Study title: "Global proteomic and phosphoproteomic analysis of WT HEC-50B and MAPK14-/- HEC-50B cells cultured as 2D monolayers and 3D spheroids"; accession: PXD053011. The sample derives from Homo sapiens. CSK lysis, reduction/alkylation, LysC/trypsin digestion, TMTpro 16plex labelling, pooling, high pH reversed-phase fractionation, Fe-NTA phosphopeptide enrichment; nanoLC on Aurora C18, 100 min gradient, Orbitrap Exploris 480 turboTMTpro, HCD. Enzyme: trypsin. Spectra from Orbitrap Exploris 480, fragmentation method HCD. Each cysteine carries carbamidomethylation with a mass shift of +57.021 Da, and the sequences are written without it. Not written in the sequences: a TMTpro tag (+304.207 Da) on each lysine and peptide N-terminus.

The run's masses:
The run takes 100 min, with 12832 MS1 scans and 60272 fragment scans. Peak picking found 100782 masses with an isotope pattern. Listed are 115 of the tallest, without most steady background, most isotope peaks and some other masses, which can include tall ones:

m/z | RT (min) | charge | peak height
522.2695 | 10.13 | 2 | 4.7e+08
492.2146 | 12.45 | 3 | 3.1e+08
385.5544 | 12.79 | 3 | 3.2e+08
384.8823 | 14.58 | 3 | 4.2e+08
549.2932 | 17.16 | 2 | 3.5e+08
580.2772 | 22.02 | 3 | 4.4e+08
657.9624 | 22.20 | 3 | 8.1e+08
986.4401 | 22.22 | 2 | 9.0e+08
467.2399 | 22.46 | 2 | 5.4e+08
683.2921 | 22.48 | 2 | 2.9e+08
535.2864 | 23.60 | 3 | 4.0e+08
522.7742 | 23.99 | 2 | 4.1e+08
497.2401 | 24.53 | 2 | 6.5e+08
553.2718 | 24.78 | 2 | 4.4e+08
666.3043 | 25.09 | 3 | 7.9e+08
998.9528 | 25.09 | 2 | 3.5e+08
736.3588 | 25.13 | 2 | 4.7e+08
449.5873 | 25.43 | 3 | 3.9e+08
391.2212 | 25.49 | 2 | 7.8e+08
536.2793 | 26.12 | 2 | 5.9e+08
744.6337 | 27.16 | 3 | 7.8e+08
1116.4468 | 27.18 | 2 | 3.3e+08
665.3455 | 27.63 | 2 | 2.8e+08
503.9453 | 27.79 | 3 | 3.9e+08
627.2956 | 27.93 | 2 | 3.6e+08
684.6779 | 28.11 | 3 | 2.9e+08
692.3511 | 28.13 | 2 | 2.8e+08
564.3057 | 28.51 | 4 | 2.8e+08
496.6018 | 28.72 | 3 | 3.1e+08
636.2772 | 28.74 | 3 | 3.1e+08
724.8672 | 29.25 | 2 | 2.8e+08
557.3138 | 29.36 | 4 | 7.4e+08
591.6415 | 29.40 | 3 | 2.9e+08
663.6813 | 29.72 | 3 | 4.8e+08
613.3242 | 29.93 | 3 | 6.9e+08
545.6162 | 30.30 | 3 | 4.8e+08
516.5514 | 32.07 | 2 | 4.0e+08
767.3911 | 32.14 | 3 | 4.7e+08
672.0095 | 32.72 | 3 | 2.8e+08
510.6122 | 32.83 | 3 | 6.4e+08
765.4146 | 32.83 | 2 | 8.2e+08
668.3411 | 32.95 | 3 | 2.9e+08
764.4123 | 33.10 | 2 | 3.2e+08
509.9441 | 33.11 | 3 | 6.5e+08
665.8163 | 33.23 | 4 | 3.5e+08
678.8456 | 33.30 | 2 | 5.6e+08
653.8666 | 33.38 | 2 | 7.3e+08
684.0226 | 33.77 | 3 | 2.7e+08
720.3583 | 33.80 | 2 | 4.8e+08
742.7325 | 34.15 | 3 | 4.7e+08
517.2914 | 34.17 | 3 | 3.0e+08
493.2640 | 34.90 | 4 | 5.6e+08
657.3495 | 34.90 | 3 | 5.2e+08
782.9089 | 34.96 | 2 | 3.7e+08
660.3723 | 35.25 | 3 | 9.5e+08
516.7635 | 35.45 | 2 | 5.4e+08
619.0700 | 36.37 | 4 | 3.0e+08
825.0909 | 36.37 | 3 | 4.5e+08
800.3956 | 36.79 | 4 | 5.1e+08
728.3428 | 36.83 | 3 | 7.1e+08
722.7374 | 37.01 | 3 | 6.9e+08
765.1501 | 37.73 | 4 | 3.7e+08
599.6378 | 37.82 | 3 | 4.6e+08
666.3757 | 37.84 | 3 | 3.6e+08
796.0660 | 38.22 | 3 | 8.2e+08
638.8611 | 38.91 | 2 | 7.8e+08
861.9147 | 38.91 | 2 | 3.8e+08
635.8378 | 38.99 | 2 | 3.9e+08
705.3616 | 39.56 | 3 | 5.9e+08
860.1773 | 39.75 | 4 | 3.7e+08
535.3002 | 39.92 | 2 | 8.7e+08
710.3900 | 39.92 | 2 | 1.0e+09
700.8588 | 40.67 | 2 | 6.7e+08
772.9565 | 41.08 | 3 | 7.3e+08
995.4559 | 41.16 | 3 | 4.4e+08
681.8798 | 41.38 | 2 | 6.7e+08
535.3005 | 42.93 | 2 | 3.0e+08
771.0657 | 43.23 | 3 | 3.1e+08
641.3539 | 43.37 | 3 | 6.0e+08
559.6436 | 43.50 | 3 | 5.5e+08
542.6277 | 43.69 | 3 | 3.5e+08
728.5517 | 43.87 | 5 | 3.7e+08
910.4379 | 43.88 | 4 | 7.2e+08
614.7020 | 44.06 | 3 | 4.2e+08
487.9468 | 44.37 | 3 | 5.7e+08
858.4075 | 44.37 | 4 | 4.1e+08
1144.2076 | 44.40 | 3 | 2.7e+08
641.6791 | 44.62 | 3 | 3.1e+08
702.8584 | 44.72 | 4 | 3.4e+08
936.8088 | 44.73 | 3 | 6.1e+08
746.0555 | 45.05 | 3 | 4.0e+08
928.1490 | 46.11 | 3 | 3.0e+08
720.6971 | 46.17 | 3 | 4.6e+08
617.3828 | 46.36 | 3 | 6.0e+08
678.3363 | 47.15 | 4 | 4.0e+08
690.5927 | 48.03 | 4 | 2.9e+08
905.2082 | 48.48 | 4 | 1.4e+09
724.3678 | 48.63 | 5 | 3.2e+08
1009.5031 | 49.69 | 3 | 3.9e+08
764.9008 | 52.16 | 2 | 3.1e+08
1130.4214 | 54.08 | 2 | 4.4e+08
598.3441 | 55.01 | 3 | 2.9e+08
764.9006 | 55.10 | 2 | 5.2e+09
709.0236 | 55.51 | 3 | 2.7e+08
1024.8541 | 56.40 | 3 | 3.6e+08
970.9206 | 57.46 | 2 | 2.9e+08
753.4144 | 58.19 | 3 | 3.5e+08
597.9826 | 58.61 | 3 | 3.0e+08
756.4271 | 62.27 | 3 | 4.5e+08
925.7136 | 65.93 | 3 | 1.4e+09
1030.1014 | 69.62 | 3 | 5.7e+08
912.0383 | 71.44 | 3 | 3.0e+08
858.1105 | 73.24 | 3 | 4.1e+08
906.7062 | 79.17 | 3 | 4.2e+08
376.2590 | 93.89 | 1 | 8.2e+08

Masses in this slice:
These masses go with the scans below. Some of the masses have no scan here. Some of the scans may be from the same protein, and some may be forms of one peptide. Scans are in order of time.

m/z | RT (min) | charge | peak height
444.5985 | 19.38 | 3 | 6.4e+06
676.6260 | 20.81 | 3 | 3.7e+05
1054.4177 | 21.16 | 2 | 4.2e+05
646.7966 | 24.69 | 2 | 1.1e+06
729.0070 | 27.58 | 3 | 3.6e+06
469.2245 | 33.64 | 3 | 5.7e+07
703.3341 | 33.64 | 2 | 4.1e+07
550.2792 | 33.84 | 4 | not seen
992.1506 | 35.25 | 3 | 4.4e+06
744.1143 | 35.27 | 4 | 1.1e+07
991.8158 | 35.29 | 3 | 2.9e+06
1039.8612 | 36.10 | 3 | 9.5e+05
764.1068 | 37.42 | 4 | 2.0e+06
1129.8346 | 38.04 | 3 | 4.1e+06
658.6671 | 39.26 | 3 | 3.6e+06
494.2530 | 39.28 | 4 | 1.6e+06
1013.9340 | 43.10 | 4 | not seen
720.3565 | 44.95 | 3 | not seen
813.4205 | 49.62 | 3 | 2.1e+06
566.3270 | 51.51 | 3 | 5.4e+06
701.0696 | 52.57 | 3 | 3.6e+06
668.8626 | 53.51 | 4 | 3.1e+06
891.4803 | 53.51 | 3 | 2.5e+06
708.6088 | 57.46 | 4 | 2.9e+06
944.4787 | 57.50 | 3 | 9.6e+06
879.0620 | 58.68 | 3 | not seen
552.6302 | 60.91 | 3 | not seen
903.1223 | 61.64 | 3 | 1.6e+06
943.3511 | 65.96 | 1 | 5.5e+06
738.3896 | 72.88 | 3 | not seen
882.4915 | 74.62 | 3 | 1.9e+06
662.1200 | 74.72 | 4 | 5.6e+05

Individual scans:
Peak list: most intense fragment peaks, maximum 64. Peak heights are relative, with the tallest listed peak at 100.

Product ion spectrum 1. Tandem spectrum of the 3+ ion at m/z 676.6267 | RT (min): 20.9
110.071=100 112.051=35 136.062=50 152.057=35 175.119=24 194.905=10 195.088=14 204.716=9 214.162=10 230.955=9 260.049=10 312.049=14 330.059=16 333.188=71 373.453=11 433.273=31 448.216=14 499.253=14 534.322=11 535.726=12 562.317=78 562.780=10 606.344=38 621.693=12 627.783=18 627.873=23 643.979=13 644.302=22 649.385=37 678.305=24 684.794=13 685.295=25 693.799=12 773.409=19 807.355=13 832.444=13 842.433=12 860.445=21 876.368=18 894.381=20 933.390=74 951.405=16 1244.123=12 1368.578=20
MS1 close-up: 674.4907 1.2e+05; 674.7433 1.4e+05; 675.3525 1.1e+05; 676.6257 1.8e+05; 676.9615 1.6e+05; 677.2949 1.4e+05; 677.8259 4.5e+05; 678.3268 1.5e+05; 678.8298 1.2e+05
Identified fragments: imm H 110.071, b2 562.317, y9-H3PO4 933.390, y3 333.188, b1 433.273, y6 678.305, y1 175.119, b6 860.445, y14-H3PO4 1368.578, b5 773.409, y8-H3PO4 876.368, b7^2 499.253, int HG 195.088, y4 448.216, y14-H3PO4^2 684.794, a6 832.444, y7 807.355, y10-H3PO4^2 535.726, b6-H2O 842.433, a2 534.322
Candidate peptides:
#1 QEPGGSHGS(+79.97)ETEDTGR	98%

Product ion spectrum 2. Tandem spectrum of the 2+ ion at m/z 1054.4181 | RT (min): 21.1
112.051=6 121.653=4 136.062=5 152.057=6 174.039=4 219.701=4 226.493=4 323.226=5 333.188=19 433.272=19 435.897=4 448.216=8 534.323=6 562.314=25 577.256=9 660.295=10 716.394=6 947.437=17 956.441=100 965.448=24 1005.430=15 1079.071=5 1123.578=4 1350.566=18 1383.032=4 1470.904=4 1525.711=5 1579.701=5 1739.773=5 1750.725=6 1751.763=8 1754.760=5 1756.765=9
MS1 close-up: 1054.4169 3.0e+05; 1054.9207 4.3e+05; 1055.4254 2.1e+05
Identified fragments: b2 562.314, b1 433.272, y3 333.188, b10 1350.566, parent-H3PO4^2 1005.430, y6-H3PO4 660.295, y5 577.256, y4 448.216, a2 534.323, b4 716.394
Candidate peptides:
#1 QEPGGSHGS(+79.97)ET(+79.97)EDTGR	45%
#2 QEPGGS(+79.97)HGSET(+79.97)EDTGR	35%
#3 QEPGGS(+79.97)HGS(+79.97)ETEDTGR	5%

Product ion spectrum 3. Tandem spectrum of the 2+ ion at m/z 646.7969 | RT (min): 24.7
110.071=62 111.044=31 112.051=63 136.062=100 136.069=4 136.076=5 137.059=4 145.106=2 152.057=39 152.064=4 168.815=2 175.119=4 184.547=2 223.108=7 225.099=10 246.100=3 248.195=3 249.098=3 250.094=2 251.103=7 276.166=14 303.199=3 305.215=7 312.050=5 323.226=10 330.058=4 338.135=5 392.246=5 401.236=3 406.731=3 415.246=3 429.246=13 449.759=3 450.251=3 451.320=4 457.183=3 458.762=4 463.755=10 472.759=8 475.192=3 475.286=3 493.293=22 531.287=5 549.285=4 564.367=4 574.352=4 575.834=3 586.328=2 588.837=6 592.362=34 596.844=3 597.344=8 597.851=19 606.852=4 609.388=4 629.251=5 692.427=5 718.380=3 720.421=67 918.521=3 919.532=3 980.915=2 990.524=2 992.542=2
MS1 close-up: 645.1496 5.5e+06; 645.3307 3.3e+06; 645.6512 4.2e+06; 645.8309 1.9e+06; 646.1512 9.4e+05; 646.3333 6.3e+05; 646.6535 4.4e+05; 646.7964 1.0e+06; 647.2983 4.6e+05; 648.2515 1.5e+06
Identified fragments: nothing assigned
Candidate peptides: no reliable match

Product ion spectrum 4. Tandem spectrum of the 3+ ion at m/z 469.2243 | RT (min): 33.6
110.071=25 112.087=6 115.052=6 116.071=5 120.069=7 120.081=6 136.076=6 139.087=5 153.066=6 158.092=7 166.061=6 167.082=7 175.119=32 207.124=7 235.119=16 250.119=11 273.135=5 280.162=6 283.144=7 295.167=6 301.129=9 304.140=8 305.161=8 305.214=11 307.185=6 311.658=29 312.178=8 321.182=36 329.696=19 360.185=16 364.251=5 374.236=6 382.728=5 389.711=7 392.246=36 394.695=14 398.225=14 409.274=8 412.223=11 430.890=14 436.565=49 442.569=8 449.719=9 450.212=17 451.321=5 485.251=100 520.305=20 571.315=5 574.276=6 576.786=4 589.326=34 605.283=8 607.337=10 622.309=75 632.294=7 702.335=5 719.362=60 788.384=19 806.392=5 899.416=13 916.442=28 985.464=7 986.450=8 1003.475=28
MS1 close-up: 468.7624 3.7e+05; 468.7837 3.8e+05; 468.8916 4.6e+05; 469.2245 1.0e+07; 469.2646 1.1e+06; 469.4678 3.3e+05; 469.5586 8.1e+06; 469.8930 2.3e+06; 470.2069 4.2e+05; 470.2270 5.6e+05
Identified fragments: y3 485.251, y4 622.309, y5 719.362, parent-H3PO4^3 436.565, b1 392.246, b3-H3PO4 589.326, y1 175.119, y4^2 311.658, y7-H3PO4 916.442, imm H 110.071, b2 520.305, y6-H3PO4 788.384, int PH 235.119, y5^2 360.185, y6-H3PO4^2 394.695, b5-H3PO4^2 412.223, tag ion 305.214, int HY 301.129, y4-NH3 605.283, y2-NH3 305.161, y1-NH3 158.092, int PH-CO 207.124, imm F 120.081, imm R-NH3 112.087, imm Y 136.076, a1 364.251, y5-NH3 702.335, int HY-CO 273.135
Candidate peptides:
#1 SQS(+79.97)PHYFR	99%

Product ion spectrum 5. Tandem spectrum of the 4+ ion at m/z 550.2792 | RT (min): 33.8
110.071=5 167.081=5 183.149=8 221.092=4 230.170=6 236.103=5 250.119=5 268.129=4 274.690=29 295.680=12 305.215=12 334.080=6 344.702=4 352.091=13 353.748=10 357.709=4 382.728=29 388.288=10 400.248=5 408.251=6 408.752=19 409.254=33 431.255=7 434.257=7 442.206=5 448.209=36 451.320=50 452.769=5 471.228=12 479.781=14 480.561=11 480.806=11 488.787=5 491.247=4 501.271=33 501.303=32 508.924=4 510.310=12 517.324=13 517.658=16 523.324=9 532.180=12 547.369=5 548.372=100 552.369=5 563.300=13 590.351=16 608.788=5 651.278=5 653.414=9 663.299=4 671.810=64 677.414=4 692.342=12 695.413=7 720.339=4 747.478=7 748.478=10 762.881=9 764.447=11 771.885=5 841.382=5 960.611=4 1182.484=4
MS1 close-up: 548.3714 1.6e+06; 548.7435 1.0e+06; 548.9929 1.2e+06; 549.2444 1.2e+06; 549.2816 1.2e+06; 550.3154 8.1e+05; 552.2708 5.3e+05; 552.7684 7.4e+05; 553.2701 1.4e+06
Identified fragments: y2 548.372, b9-H3PO4^2 671.810, y1 451.320, y2^2 274.690, b2 563.300, tag ion 305.215, b3 692.342, b1 434.257, b7^2 608.788, imm H 110.071, b10-H3PO4^2 720.339
Candidate peptides:
#1 EEECAHRGS(+79.97)PLPK	99%

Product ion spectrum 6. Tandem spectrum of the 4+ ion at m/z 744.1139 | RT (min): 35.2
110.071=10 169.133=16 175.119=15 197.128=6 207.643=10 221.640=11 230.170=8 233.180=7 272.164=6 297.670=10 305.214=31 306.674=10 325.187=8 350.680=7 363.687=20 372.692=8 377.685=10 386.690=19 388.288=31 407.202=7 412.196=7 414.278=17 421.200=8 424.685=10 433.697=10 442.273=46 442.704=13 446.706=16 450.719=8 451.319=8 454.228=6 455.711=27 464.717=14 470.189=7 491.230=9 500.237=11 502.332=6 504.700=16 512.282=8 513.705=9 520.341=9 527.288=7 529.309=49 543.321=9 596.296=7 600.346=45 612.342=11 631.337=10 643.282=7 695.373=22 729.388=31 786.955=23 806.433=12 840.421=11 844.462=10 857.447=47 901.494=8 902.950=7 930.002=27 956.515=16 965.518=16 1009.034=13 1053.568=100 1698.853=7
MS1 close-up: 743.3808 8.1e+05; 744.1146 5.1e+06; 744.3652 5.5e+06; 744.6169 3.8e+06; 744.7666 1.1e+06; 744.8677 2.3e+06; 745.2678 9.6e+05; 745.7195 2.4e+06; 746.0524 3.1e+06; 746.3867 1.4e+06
Identified fragments: y10 1053.568, y5 529.309, y8 857.447, b1 442.273, y6 600.346, tag ion 305.214, y7 729.388, y15^2 930.002, y12^2 786.955, b4-H3PO4^2 386.690, a1 414.278, int PV-CO 169.133, y9 956.515, y16^2 965.518, y1 175.119, y17^2 1009.034, y8-NH3 840.421, b3-H3PO4 612.342, b1^2 221.640, y13^2 844.462, b3-H3PO4^2 306.674, imm H 110.071, int SK 520.341, b2 543.321, b6-H2O^2 513.705, int PVQ 325.187, y5-NH3 512.282, y14^2 901.494, y10^2 527.288, b5-H2O^2 470.189, b2^2 272.164, int PVQE 454.228, int SK-H2O 502.332, int PV 197.128
Candidate peptides:
#1 HTS(+79.97)CSSAGNDSKPVQEAPSVAR	98%

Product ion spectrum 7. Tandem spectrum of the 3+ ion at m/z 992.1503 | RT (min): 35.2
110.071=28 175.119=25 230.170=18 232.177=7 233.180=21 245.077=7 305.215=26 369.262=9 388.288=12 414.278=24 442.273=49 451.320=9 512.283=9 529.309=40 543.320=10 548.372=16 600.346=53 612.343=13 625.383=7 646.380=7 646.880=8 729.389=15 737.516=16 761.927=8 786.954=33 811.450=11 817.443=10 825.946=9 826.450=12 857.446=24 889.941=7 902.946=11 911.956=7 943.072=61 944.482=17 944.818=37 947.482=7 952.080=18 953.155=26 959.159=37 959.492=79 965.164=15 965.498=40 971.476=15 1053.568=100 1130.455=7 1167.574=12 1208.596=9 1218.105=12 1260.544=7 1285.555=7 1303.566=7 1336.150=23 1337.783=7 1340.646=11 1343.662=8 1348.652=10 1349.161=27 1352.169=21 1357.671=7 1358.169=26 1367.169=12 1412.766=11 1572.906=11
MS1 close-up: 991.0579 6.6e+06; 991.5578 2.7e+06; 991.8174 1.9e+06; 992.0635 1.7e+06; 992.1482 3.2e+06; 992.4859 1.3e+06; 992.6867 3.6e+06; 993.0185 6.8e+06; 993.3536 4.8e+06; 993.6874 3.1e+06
Identified fragments: y10 1053.568, parent-H3PO4^3 13C 959.492, y6 600.346, b1 442.273, y5 529.309, parent-H3PO4^3 959.159, y12^2 786.954, imm H 110.071, tag ion 305.215, y1 175.119, y8 857.446, a1 414.278, y7 729.389, b3-H3PO4 612.343, y12 1572.906, b2 543.320, y5-NH3 512.283, b10-H3PO4 1303.566, b12-H3PO4^2 911.956
Candidate peptides:
#1 HTS(+79.97)CSSAGNDSKPVQEAPSVAR selected as M+1	55%
#2 HTSCS(+79.97)SAGNDSKPVQEAPSVAR selected as M+1	20%
#3 HTSCSS(+79.97)AGNDSKPVQEAPSVAR selected as M+1	10%

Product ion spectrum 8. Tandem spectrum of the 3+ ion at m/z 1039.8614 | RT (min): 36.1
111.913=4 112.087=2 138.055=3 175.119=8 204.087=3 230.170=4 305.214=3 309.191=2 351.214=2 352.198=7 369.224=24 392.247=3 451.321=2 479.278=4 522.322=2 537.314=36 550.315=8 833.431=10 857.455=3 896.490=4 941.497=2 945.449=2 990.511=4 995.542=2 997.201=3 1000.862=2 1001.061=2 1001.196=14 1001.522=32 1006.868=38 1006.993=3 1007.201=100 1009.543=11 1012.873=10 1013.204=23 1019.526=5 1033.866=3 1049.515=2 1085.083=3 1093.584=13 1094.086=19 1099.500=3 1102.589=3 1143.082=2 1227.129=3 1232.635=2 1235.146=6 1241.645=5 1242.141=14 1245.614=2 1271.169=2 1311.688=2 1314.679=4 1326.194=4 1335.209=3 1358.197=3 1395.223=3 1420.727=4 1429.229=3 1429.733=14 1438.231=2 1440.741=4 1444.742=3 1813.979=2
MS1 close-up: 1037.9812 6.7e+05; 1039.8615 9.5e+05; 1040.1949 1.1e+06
Identified fragments: parent-H3PO4^3 13C 1007.201, parent-H3PO4^3 1006.868, y5 537.314, y11-H3PO4 1001.522, y3 369.224, y19-H3PO4^2 13C 1094.086, b20-H3PO4^2 13C 1242.141, y19-H3PO4^2 1093.584, b14^2 1009.543, b6 833.431, y1 175.119, b3 550.315, y3-NH3 352.198, y22-H3PO4^2 1235.146, b20-H3PO4^2 1241.645, b12^2 896.490, b2 479.278, tag ion 305.214, y11 1099.500, b1 392.247, y3-H2O 351.214, b10-NH3 1245.614, imm R-NH3 112.087, b8 1049.515, a3 522.322, y16-H3PO4 1813.979
Candidate peptides:
#1 SSAPADSERGPKPEPPGSGS(+79.97)PAPPR selected as M+1	80%
#2 SSAPADSERGPKPEPPGS(+79.97)GSPAPPR selected as M+1	10%

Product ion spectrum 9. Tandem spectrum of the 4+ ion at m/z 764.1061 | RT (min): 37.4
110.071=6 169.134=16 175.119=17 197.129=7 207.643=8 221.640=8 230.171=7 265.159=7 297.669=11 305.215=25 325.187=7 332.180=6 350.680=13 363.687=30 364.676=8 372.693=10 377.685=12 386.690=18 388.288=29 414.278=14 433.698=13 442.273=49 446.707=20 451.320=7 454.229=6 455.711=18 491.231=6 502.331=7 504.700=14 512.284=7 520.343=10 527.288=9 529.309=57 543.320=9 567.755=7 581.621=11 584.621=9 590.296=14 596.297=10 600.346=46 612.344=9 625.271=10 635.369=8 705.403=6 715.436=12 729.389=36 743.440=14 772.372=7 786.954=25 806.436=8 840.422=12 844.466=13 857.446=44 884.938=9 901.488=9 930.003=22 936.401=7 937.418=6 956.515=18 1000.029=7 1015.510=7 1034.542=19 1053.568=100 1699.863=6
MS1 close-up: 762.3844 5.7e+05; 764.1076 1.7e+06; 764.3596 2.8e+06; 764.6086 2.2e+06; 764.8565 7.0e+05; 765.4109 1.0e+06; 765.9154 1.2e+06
Against scan 6, the neutral mass is about 79.97 Da heavier. Shared peaks include that scan's y8, y9, y10, y10^2, y12^2, y13^2, y14^2 and y15^2.
Identified fragments: y10 1053.568, y5 529.309, b1 442.273, y6 600.346, y8 857.446, y7 729.389, tag ion 305.215, y12^2 786.954, y15^2 930.003, b4-H3PO4^2 386.690, y9 956.515, y1 175.119, int PV-CO 169.134, y11^2 743.440, a1 414.278, y13^2 844.466, y8-NH3 840.422, int SK 520.343, b2 543.320, y10^2 527.288, b3-H3PO4 612.344, y14^2 901.488, b1^2 221.640, int DSK 635.369, int PVQ 325.187, int PV 197.129, b4-H3PO4 772.372, y5^2 265.159, int SK-H2O 502.331, y17-H3PO4^2 1000.029, y5-NH3 512.284, imm H 110.071, int PVQE 454.229
Candidate peptides:
#1 HTS(+79.97)CSS(+79.97)AGNDSKPVQEAPSVAR	60%
#2 HTS(+79.97)CS(+79.97)SAGNDSKPVQEAPSVAR	25%
#3 HTSCS(+79.97)S(+79.97)AGNDSKPVQEAPSVAR	10%

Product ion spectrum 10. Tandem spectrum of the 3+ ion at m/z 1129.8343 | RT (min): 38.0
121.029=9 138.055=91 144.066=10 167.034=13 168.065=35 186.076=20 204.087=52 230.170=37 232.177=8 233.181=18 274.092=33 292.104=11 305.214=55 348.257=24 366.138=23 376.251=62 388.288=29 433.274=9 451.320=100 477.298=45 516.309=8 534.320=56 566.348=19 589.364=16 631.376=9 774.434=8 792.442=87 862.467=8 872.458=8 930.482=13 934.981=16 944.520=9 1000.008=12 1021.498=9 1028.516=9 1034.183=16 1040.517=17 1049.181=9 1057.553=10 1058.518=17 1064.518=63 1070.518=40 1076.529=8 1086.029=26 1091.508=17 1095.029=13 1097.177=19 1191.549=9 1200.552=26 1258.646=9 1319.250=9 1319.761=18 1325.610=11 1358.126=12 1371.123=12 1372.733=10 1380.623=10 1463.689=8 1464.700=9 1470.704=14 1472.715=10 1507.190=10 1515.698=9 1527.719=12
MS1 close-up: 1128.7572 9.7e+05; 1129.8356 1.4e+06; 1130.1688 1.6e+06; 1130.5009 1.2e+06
Identified fragments: y1 451.320, y4 792.442, b1 376.251, b3 534.320, tag ion 305.214, b2 477.298, a1 348.257, y2 566.348, b8-NH3 1040.517, b17-H3PO4^2 934.981, b8 1057.553, b10 1258.646, b4 631.376, y6-H3PO4 1021.498, y4-H2O 774.434, b3-H2O 516.309
Candidate peptides:
#1 ATGPPSQNSNIGTGRGS(+79.97)EGDCS(+79.97)PEDK selected as M+1	55%
#2 ATGPPSQNS(+79.97)NIGTGRGSEGDCS(+79.97)PEDK selected as M+1	15%
#3 ATGPPSQNSNIGT(+79.97)GRGSEGDCS(+79.97)PEDK selected as M+1	10%
#4 ATGPPS(+79.97)QNSNIGTGRGSEGDCS(+79.97)PEDK selected as M+1	10%

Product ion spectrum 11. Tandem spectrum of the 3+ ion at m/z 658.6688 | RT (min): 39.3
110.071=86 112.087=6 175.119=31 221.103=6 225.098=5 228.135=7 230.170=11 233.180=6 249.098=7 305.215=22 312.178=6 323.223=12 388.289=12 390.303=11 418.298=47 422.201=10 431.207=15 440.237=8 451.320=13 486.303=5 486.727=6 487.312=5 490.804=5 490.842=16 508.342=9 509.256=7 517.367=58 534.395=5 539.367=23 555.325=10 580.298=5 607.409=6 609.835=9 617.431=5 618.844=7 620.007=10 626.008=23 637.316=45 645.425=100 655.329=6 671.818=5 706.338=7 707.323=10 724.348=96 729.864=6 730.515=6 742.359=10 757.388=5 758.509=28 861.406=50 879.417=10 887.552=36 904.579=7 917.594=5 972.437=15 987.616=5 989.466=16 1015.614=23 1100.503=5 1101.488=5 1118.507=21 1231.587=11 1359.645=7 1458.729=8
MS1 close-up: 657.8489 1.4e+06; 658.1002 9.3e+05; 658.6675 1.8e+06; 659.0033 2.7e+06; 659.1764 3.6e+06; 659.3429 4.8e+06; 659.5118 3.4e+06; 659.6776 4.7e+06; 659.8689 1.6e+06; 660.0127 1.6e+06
Identified fragments: b3 645.425, y7-H3PO4 724.348, imm H 110.071, b2 517.367, y8-H3PO4 861.406, b1 418.298, y6-H3PO4 637.316, b5 887.552, y1 175.119, b4 758.509, b6 1015.614, parent-H3PO4^3 626.008, tag ion 305.215, y10-H3PO4 1118.507, y9-H3PO4 989.466, y8-H3PO4^2 431.207, y11-H3PO4 1231.587, a1 390.303, y13-H3PO4 1458.729, y3 440.237, int VQ 228.135, y4-H3PO4 509.256, y12-H3PO4 1359.645, a4 730.515, y2 312.178, imm R-NH3 112.087, y13-H3PO4^2 729.864, a3 617.431, int HS 225.098, y5-H3PO4 580.298, a6 987.616
Candidate peptides:
#1 IVQIEQHSGAS(+79.97)QHR	98%

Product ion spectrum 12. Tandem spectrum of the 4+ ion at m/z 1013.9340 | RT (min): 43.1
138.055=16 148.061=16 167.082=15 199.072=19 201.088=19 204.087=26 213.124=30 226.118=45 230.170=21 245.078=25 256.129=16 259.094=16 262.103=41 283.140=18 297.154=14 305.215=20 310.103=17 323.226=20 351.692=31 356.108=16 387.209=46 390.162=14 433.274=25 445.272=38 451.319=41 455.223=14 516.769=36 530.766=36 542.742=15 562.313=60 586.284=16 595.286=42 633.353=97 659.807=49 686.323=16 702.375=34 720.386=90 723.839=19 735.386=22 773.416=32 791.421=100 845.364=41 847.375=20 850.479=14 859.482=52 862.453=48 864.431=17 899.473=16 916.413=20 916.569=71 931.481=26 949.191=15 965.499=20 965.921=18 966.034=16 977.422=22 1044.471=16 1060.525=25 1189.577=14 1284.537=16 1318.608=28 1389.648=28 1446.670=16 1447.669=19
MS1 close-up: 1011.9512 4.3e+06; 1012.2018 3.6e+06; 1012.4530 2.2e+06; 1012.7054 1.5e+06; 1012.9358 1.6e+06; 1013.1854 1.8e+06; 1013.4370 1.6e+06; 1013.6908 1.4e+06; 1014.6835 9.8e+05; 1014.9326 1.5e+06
Identified fragments: nothing assigned
Candidate peptides: unassigned

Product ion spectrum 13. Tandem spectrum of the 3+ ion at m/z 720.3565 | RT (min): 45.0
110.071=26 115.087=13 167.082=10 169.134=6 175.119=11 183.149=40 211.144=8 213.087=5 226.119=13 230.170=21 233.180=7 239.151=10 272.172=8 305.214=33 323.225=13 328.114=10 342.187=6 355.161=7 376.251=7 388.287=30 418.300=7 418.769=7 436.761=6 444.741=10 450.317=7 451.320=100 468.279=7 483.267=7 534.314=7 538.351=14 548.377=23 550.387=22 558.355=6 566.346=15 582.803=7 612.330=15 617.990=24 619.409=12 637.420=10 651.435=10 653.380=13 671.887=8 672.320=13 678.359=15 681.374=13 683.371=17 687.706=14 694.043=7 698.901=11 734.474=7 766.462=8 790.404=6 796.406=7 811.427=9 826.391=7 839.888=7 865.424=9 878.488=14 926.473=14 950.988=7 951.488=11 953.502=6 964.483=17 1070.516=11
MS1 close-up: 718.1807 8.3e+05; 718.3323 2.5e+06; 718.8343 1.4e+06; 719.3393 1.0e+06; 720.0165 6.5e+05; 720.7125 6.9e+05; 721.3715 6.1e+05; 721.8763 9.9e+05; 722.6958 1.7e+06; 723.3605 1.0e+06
Identified fragments: y1 451.320, tag ion 305.214, y2 550.387, b4 683.371, b3 612.330, parent-H3PO4^3 687.706, y6-H3PO4 878.488, y3-H2O 619.409, b8 1070.516, y3 637.420, b5 811.427, b1 468.279
Candidate peptides:
#1 YSGAQDSGIGS(+79.97)DSVK	75%
#2 YSGAQDSGIGSDS(+79.97)VK	20%

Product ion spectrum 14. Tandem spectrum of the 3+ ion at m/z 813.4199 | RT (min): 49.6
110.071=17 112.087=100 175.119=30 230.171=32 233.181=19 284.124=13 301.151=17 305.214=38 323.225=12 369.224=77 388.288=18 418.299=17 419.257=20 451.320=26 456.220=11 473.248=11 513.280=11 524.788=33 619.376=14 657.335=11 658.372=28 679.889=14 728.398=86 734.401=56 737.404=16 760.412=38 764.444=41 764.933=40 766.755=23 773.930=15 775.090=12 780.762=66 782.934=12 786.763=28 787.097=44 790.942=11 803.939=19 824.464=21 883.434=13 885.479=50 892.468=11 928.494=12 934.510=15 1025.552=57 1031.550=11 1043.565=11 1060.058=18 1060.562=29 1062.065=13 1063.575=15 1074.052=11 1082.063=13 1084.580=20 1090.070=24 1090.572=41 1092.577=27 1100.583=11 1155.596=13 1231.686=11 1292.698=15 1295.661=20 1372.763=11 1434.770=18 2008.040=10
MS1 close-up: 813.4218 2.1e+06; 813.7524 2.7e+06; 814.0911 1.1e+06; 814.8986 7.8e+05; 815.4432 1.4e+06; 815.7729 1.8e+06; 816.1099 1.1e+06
Identified fragments: imm R-NH3 112.087, y3 369.224, parent-H3PO4^3 780.762, y10-H3PO4 1025.552, tag ion 305.214, y7-H3PO4 760.412, y1 175.119, b6^2 658.372, b1 418.299, b5 883.434, y9-H3PO4 928.494, b9^2 790.942, y10-H3PO4^2 513.280
Candidate peptides:
#1 ISCMSKPPAPNPT(+79.97)PPR	90%

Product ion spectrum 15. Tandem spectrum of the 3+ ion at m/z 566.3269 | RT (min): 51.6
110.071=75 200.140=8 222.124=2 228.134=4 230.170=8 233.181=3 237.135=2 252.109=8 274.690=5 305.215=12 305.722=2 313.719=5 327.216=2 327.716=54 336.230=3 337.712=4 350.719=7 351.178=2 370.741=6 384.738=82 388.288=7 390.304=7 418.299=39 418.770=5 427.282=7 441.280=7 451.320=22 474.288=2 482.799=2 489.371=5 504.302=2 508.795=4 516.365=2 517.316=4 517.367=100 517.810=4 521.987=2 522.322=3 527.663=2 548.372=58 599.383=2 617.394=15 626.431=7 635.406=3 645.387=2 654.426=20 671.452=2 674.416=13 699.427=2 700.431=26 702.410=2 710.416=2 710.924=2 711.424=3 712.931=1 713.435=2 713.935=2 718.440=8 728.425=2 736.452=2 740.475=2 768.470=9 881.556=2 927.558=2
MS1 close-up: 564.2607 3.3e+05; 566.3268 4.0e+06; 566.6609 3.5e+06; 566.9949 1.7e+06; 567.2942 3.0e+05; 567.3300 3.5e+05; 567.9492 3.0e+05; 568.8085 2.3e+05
Identified fragments: b2 517.367, b4^2 384.738, imm H 110.071, y2 548.372, b3^2 327.716, b1 418.299, y1 451.320, b3 654.426, y3-H2O 617.394, tag ion 305.215, b4 768.470, y4-H3PO4 718.440, int NL-CO 200.140, int HN 252.109, a1 390.304, a3 626.431, b5^2 441.280, y2^2 274.690, a2 489.371, int NL 228.134, y3 635.406, b5 881.556, int VHN 351.178, int VH 237.135, b6-H3PO4^2 482.799, a4 740.475
Candidate peptides:
#1 LVHNLT(+79.97)SPK	90%
#2 LVHNLTS(+79.97)PK	10%

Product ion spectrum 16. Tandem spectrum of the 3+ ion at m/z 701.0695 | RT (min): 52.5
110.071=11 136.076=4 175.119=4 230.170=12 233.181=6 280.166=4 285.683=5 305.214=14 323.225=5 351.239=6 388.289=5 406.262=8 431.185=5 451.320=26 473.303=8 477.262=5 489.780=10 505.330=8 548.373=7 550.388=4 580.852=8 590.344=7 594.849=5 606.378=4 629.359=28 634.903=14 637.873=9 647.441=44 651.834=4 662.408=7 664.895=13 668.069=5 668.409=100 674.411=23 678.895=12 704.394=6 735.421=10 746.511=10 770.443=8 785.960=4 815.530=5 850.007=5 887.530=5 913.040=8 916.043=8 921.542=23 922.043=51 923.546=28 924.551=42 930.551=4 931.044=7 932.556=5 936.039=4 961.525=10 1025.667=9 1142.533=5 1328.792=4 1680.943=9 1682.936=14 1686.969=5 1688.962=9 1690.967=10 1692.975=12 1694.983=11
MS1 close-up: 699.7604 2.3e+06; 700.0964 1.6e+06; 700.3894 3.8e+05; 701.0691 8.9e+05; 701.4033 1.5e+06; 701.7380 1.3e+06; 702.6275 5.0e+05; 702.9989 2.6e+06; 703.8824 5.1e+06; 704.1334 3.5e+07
Identified fragments: parent-H3PO4^3 668.409, y3 647.441, b9-H3PO4^2 629.359, y1 451.320, tag ion 305.214, y9-H3PO4^2 634.903, b10-H3PO4^2 678.895, b4 735.421, b6^2 489.780, b6-NH3 961.525, y4 746.511, y7-H3PO4 1025.667, b2 505.330, b1 406.262, b8^2 594.849, y5-H3PO4 815.530, y2 550.388, b3 606.378
Candidate peptides:
#1 TVTESRPLS(+79.97)VPVK	99%

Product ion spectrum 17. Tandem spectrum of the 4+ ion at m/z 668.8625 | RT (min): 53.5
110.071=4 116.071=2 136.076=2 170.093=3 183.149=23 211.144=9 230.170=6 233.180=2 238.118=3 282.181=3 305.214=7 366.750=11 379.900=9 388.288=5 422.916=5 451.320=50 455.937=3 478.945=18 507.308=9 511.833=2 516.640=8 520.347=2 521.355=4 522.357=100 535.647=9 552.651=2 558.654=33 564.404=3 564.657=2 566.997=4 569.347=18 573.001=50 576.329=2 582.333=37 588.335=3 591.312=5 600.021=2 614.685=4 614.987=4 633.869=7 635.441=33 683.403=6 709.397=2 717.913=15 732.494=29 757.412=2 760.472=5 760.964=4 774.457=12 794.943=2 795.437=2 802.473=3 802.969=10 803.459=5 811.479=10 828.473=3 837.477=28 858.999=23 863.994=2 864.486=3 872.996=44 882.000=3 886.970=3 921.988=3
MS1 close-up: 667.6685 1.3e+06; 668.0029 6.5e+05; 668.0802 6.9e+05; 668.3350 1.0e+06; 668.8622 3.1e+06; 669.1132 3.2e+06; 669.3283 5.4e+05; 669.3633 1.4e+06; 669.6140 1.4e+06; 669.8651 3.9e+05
Identified fragments: y2 522.357, y1 451.320, y3 635.441, y4 732.494, int PL-CO 183.149, b4^2 569.347, b7-H3PO4^2 717.913, b8-H3PO4^2 774.457, y4^2 366.750, b9-H3PO4^2 802.969, int PL 211.144, b4^3 379.900, b5^2 633.869, tag ion 305.214, b6^2 683.403, b5^3 422.916, int APL 282.181, b11-H3PO4^2 921.988, b6^3 455.937, b3^2 511.833
Candidate peptides:
#1 RKEDEVS(+79.97)IGS(+79.97)APLAK	99%

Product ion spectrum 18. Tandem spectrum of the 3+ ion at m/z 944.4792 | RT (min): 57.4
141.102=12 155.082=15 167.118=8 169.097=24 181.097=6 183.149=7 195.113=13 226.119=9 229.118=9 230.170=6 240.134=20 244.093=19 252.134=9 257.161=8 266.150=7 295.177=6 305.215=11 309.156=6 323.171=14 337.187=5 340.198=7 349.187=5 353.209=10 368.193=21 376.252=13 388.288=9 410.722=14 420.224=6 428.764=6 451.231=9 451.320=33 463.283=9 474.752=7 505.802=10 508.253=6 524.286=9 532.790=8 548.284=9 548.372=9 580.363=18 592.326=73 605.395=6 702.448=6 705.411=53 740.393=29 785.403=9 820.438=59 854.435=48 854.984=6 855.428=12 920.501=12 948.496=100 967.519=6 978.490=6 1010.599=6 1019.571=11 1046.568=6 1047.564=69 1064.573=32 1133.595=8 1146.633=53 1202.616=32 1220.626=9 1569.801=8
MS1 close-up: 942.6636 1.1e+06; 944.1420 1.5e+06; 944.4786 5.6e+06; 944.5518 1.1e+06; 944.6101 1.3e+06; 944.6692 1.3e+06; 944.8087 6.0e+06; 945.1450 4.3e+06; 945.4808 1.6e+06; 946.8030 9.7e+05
Identified fragments: b6 948.496, b3 592.326, b7 1047.564, b5 820.438, b4 705.411, b8 1146.633, y4 854.435, y1 451.320, y6 1064.573, y3 740.393, int PA 169.097, int PAAQ 368.193, int PAA 240.134, int DQ 244.093, y2 580.363, b1 376.252, int PA-CO 141.102, a6 920.501, tag ion 305.215, a7 1019.571, int ID 229.118, y8-H3PO4 1220.626, b2 463.283, y7-H3PO4 1133.595, y6^2 532.790, y5 967.519, y6-H2O 1046.568
Candidate peptides:
#1 ASEIDQVVPAAQSS(+79.97)PINCEK	90%
#2 ASEIDQVVPAAQS(+79.97)SPINCEK	10%

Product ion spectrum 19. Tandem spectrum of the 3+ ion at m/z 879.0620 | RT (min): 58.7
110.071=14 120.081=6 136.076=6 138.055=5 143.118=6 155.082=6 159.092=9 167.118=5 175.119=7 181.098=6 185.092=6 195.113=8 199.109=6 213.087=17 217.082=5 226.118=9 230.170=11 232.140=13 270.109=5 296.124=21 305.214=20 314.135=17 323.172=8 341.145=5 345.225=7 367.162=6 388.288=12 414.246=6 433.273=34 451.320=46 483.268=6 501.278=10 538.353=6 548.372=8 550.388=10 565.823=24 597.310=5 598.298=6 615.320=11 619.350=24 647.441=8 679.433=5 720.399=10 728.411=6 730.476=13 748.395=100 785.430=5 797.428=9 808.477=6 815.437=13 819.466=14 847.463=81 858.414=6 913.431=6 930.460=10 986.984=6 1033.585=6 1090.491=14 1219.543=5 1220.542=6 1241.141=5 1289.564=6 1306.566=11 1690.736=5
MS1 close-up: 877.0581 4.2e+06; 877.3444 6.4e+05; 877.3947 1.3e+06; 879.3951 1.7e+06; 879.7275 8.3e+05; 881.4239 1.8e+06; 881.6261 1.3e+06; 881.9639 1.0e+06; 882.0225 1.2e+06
Identified fragments: b3 748.395, b4 847.463, b1 433.273, b2 619.350, int PDT-H2O 296.124, tag ion 305.214, int PDT 314.135, int PD 213.087, a4 819.466, y10-H3PO4 1090.491, y2 232.140, y8-H3PO4 815.437, y6-H3PO4 615.320, y12-H3PO4 1306.566, y5-H3PO4 501.278, y9-H3PO4 930.460, a3 720.399, imm W 159.092, y3 345.225, y1 175.119, y11-H3PO4 13C 1220.542, int PD-CO 185.092, y7-H3PO4 728.411, y4-H3PO4 414.246, int DT 217.082, y11-H3PO4 1219.543, y16-H3PO4 1690.736
Candidate peptides:
#1 QWEVPDTASECDSLNSS(+79.97)IGR	90%
#2 QWEVPDTASECDSLNS(+79.97)SIGR	10%

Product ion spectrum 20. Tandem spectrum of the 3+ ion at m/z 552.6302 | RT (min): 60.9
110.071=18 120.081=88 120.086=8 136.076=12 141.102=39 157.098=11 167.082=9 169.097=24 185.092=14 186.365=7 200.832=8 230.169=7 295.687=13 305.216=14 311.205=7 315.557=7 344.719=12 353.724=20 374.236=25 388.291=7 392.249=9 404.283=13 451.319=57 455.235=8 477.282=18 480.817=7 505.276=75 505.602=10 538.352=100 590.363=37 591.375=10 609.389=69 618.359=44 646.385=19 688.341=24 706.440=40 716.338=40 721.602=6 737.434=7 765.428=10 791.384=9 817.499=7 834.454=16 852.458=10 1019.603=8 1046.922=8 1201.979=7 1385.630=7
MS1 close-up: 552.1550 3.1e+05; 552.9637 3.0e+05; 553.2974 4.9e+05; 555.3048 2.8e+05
Identified fragments: y2 538.352, imm F 120.081, b2-H3PO4 505.276, y3 609.389, y1 451.319, b3-H3PO4 618.359, b3 716.338, y4 706.440, int PA-CO 141.102, int PA 169.097, a3 688.341, y4^2 353.724, tag ion 305.216, int SP 185.092, y4-H2O^2 344.719, int SP-CO 157.098, b4-H3PO4 765.428, y3-H2O 591.375, b5-H3PO4 852.458, int SP-H2O 167.082
Candidate peptides:
#1 S(+79.97)MIFSPASK	98%

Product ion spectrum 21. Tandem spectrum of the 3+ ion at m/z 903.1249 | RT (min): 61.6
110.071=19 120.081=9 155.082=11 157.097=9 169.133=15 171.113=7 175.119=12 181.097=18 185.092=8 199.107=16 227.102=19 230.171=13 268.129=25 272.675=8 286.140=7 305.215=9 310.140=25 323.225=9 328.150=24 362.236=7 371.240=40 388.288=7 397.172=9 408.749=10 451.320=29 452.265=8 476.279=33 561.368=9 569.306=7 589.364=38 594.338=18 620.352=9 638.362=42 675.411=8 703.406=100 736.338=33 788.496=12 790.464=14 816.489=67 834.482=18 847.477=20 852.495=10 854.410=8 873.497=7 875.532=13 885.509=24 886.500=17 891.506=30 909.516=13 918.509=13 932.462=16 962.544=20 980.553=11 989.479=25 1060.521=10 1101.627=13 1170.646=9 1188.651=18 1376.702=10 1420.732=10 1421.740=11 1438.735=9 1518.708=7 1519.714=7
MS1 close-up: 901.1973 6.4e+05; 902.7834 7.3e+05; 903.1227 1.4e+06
Identified fragments: b4 703.406, b5 816.489, y6-H3PO4 638.362, y3 371.240, b3 589.364, b2 476.279, y6 736.338, y9-H3PO4 891.506, int SPT-H2O 268.129, y9 989.479, int PET-H2O 310.140, b6-H2O 885.509, int PET 328.150, y10-H3PO4 962.544, int PE 227.102, b9 1188.651, int PT-H2O 181.097, y8-H3PO4 834.482, b6-NH3 886.500, int PT 199.107, y8 932.462, b8 1101.627, y1 175.119, a5 788.496, y14-H3PO4 13C 1421.740, int GP 155.082, y14-H3PO4 1420.732, y10 1060.521, b9-H2O 1170.646, tag ion 305.215, a3 561.368, int SP-CO 157.097, int SP 185.092, a4 675.411, y14 13C 1519.714, int SPT 286.140, b1 362.236, int PT-CO 171.113, y14 1518.708
Candidate peptides:
#1 GNLNLSPTSPETMAGPVPTS(+79.97)PVR selected as M+1	95%

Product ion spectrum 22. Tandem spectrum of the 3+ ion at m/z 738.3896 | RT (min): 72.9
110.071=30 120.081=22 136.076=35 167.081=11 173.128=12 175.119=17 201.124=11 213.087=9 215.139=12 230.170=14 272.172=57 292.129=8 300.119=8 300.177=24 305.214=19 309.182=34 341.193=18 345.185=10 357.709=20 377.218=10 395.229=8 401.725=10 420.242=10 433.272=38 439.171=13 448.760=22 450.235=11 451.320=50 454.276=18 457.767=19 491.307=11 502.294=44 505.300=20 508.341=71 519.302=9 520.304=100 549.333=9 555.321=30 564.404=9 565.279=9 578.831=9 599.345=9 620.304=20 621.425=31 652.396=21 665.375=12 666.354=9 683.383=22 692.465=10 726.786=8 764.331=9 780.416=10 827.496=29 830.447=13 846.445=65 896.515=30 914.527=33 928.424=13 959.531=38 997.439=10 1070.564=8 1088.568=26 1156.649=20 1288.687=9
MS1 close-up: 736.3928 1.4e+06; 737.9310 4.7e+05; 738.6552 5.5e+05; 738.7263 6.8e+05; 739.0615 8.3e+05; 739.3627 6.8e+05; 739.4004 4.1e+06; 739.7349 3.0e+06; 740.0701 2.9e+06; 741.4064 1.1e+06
Identified fragments: b2 520.304, y7-H3PO4 846.445, y2 272.172, b2-H2O 502.294, b1 433.272, y8-H3PO4 959.531, imm Y 136.076, b6 914.527, y5-H3PO4 555.321, b6-H2O 896.515, b5 827.496, y9-H3PO4 1088.568, y6-H3PO4 683.383, b8 1156.649, tag ion 305.214, y4-H3PO4 454.276, y3-H3PO4 341.193, y1 175.119, y3 439.171, int LS-CO 173.128, int TL 215.139, int LS 201.124, y6-NH3 764.331, b3-H2O 599.345, y11-H3PO4 1288.687, int YQ 292.129, int SPPL 395.229
Candidate peptides:
#1 QSPPLSLEIYQTLS(+79.97)PR	99%

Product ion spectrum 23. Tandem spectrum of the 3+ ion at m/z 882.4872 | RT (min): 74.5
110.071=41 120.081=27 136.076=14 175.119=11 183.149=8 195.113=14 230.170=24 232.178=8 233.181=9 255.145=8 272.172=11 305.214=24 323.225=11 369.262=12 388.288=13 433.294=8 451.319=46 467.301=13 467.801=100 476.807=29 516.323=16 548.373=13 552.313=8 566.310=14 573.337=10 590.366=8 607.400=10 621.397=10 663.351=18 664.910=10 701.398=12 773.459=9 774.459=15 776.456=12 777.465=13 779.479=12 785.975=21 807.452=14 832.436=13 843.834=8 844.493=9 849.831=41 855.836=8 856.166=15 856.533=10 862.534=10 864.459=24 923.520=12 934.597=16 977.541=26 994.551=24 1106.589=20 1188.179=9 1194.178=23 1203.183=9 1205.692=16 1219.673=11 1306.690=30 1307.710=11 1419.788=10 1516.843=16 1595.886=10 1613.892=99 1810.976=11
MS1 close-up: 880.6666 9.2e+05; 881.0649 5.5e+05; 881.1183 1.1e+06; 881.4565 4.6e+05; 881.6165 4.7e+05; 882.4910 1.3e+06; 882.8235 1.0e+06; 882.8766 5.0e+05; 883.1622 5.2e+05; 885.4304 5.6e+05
Identified fragments: b3-H3PO4^2 467.801, y14 1613.892, parent-H3PO4^3 849.831, y11 1306.690, y8 977.541, y7 864.459, tag ion 305.214, b9-H3PO4^2 785.975, y9 1106.589, b3-H3PO4 934.597, y13 1516.843, y14^2 807.452, imm Y 136.076, int PP 195.113, y6 701.398, b1^2 369.262, y1 175.119, y16-H3PO4 1810.976, y2 272.172, y10 1219.673, y5 573.337, b6-H3PO4^2 621.397, b7-H3PO4^2 664.910, y14-H2O 1595.886, y12 1419.788, b2^2 433.294, y2-NH3 255.145
Candidate peptides:
#1 KQS(+79.97)PPLSLEIYQTLSPR	99%

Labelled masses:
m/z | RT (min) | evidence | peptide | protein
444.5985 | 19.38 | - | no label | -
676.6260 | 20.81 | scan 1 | QEPGGSHGS(+79.97)ETEDTGR | GPATCH8
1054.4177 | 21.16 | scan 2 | QEPGGSHGS(+79.97)ET(+79.97)EDTGR (site uncertain) | GPATCH8
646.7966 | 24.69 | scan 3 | no label | -
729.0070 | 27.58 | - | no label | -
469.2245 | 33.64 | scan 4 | SQS(+79.97)PHYFR | GPATCH8
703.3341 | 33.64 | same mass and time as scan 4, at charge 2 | SQS(+79.97)PHYFR | GPATCH8
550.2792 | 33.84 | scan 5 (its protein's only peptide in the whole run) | EEECAHRGS(+79.97)PLPK | DNTTIP1 (rests on one peptide)
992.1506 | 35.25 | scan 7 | HTS(+79.97)CSSAGNDSKPVQEAPSVAR selected as M+1 (site uncertain) | STIM2
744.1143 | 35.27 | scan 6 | HTS(+79.97)CSSAGNDSKPVQEAPSVAR | STIM2
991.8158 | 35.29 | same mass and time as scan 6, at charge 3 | HTS(+79.97)CSSAGNDSKPVQEAPSVAR | STIM2
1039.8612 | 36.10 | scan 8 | SSAPADSERGPKPEPPGSGS(+79.97)PAPPR selected as M+1 (site uncertain) | GPATCH8
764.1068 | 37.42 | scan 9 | HTS(+79.97)CSS(+79.97)AGNDSKPVQEAPSVAR (site uncertain) | STIM2
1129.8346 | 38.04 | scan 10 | ATGPPSQNSNIGTGRGS(+79.97)EGDCS(+79.97)PEDK selected as M+1 (site uncertain) | GPATCH8
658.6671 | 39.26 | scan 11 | IVQIEQHSGAS(+79.97)QHR | VPS13B
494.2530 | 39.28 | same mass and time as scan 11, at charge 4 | IVQIEQHSGAS(+79.97)QHR | VPS13B
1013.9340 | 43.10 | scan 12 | no label | -
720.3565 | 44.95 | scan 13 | YSGAQDSGIGS(+79.97)DSVK (site uncertain) | VPS13B
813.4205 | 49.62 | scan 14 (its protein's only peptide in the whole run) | ISCMSKPPAPNPT(+79.97)PPR | MAP2K3 (rests on one peptide)
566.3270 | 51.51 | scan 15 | LVHNLT(+79.97)SPK (site uncertain) | VPS13B
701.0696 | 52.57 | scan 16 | TVTESRPLS(+79.97)VPVK | VPS13B
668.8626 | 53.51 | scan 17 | RKEDEVS(+79.97)IGS(+79.97)APLAK | VPS13B
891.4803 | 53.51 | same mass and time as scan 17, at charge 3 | RKEDEVS(+79.97)IGS(+79.97)APLAK | VPS13B
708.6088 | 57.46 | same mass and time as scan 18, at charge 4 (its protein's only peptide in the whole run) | ASEIDQVVPAAQSS(+79.97)PINCEK (site uncertain) | USP1 (rests on one peptide)
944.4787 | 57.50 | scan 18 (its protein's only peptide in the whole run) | ASEIDQVVPAAQSS(+79.97)PINCEK (site uncertain) | USP1 (rests on one peptide)
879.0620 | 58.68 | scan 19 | QWEVPDTASECDSLNSS(+79.97)IGR (site uncertain) | STIM2
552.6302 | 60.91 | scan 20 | S(+79.97)MIFSPASK | STIM2
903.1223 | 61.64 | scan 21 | GNLNLSPTSPETMAGPVPTS(+79.97)PVR selected as M+1 | VPS13B
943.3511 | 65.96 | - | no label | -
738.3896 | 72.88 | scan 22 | QSPPLSLEIYQTLS(+79.97)PR | STIM2
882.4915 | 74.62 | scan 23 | KQS(+79.97)PPLSLEIYQTLSPR | STIM2
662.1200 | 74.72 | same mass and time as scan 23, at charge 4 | KQS(+79.97)PPLSLEIYQTLSPR | STIM2

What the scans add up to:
- Scans 1, 2, 4, 8 and 10: 4 peptides of G patch domain-containing protein 8 (GPATCH8, Q9UKJ3). These scans cover residues 645-660, 721-745, 1033-1040 and 1060-1085 of its 1502 residues.
- Scans 6, 7, 9, 19, 20, 22 and 23: 5 peptides of Stromal interaction molecule 2 (STIM2, Q9P246). These scans cover residues 587-623, 661-669 and 695-716 of its 746 residues.
- Scans 11, 13, 15, 16, 17 and 21: 6 peptides of Intermembrane lipid transfer protein VPS13B (VPS13B, Q7Z7G8). These scans cover residues 993-1007, 1025-1037, 1244-1266, 1788-1802, 1805-1818 and 3046-3054 of its 4022 residues.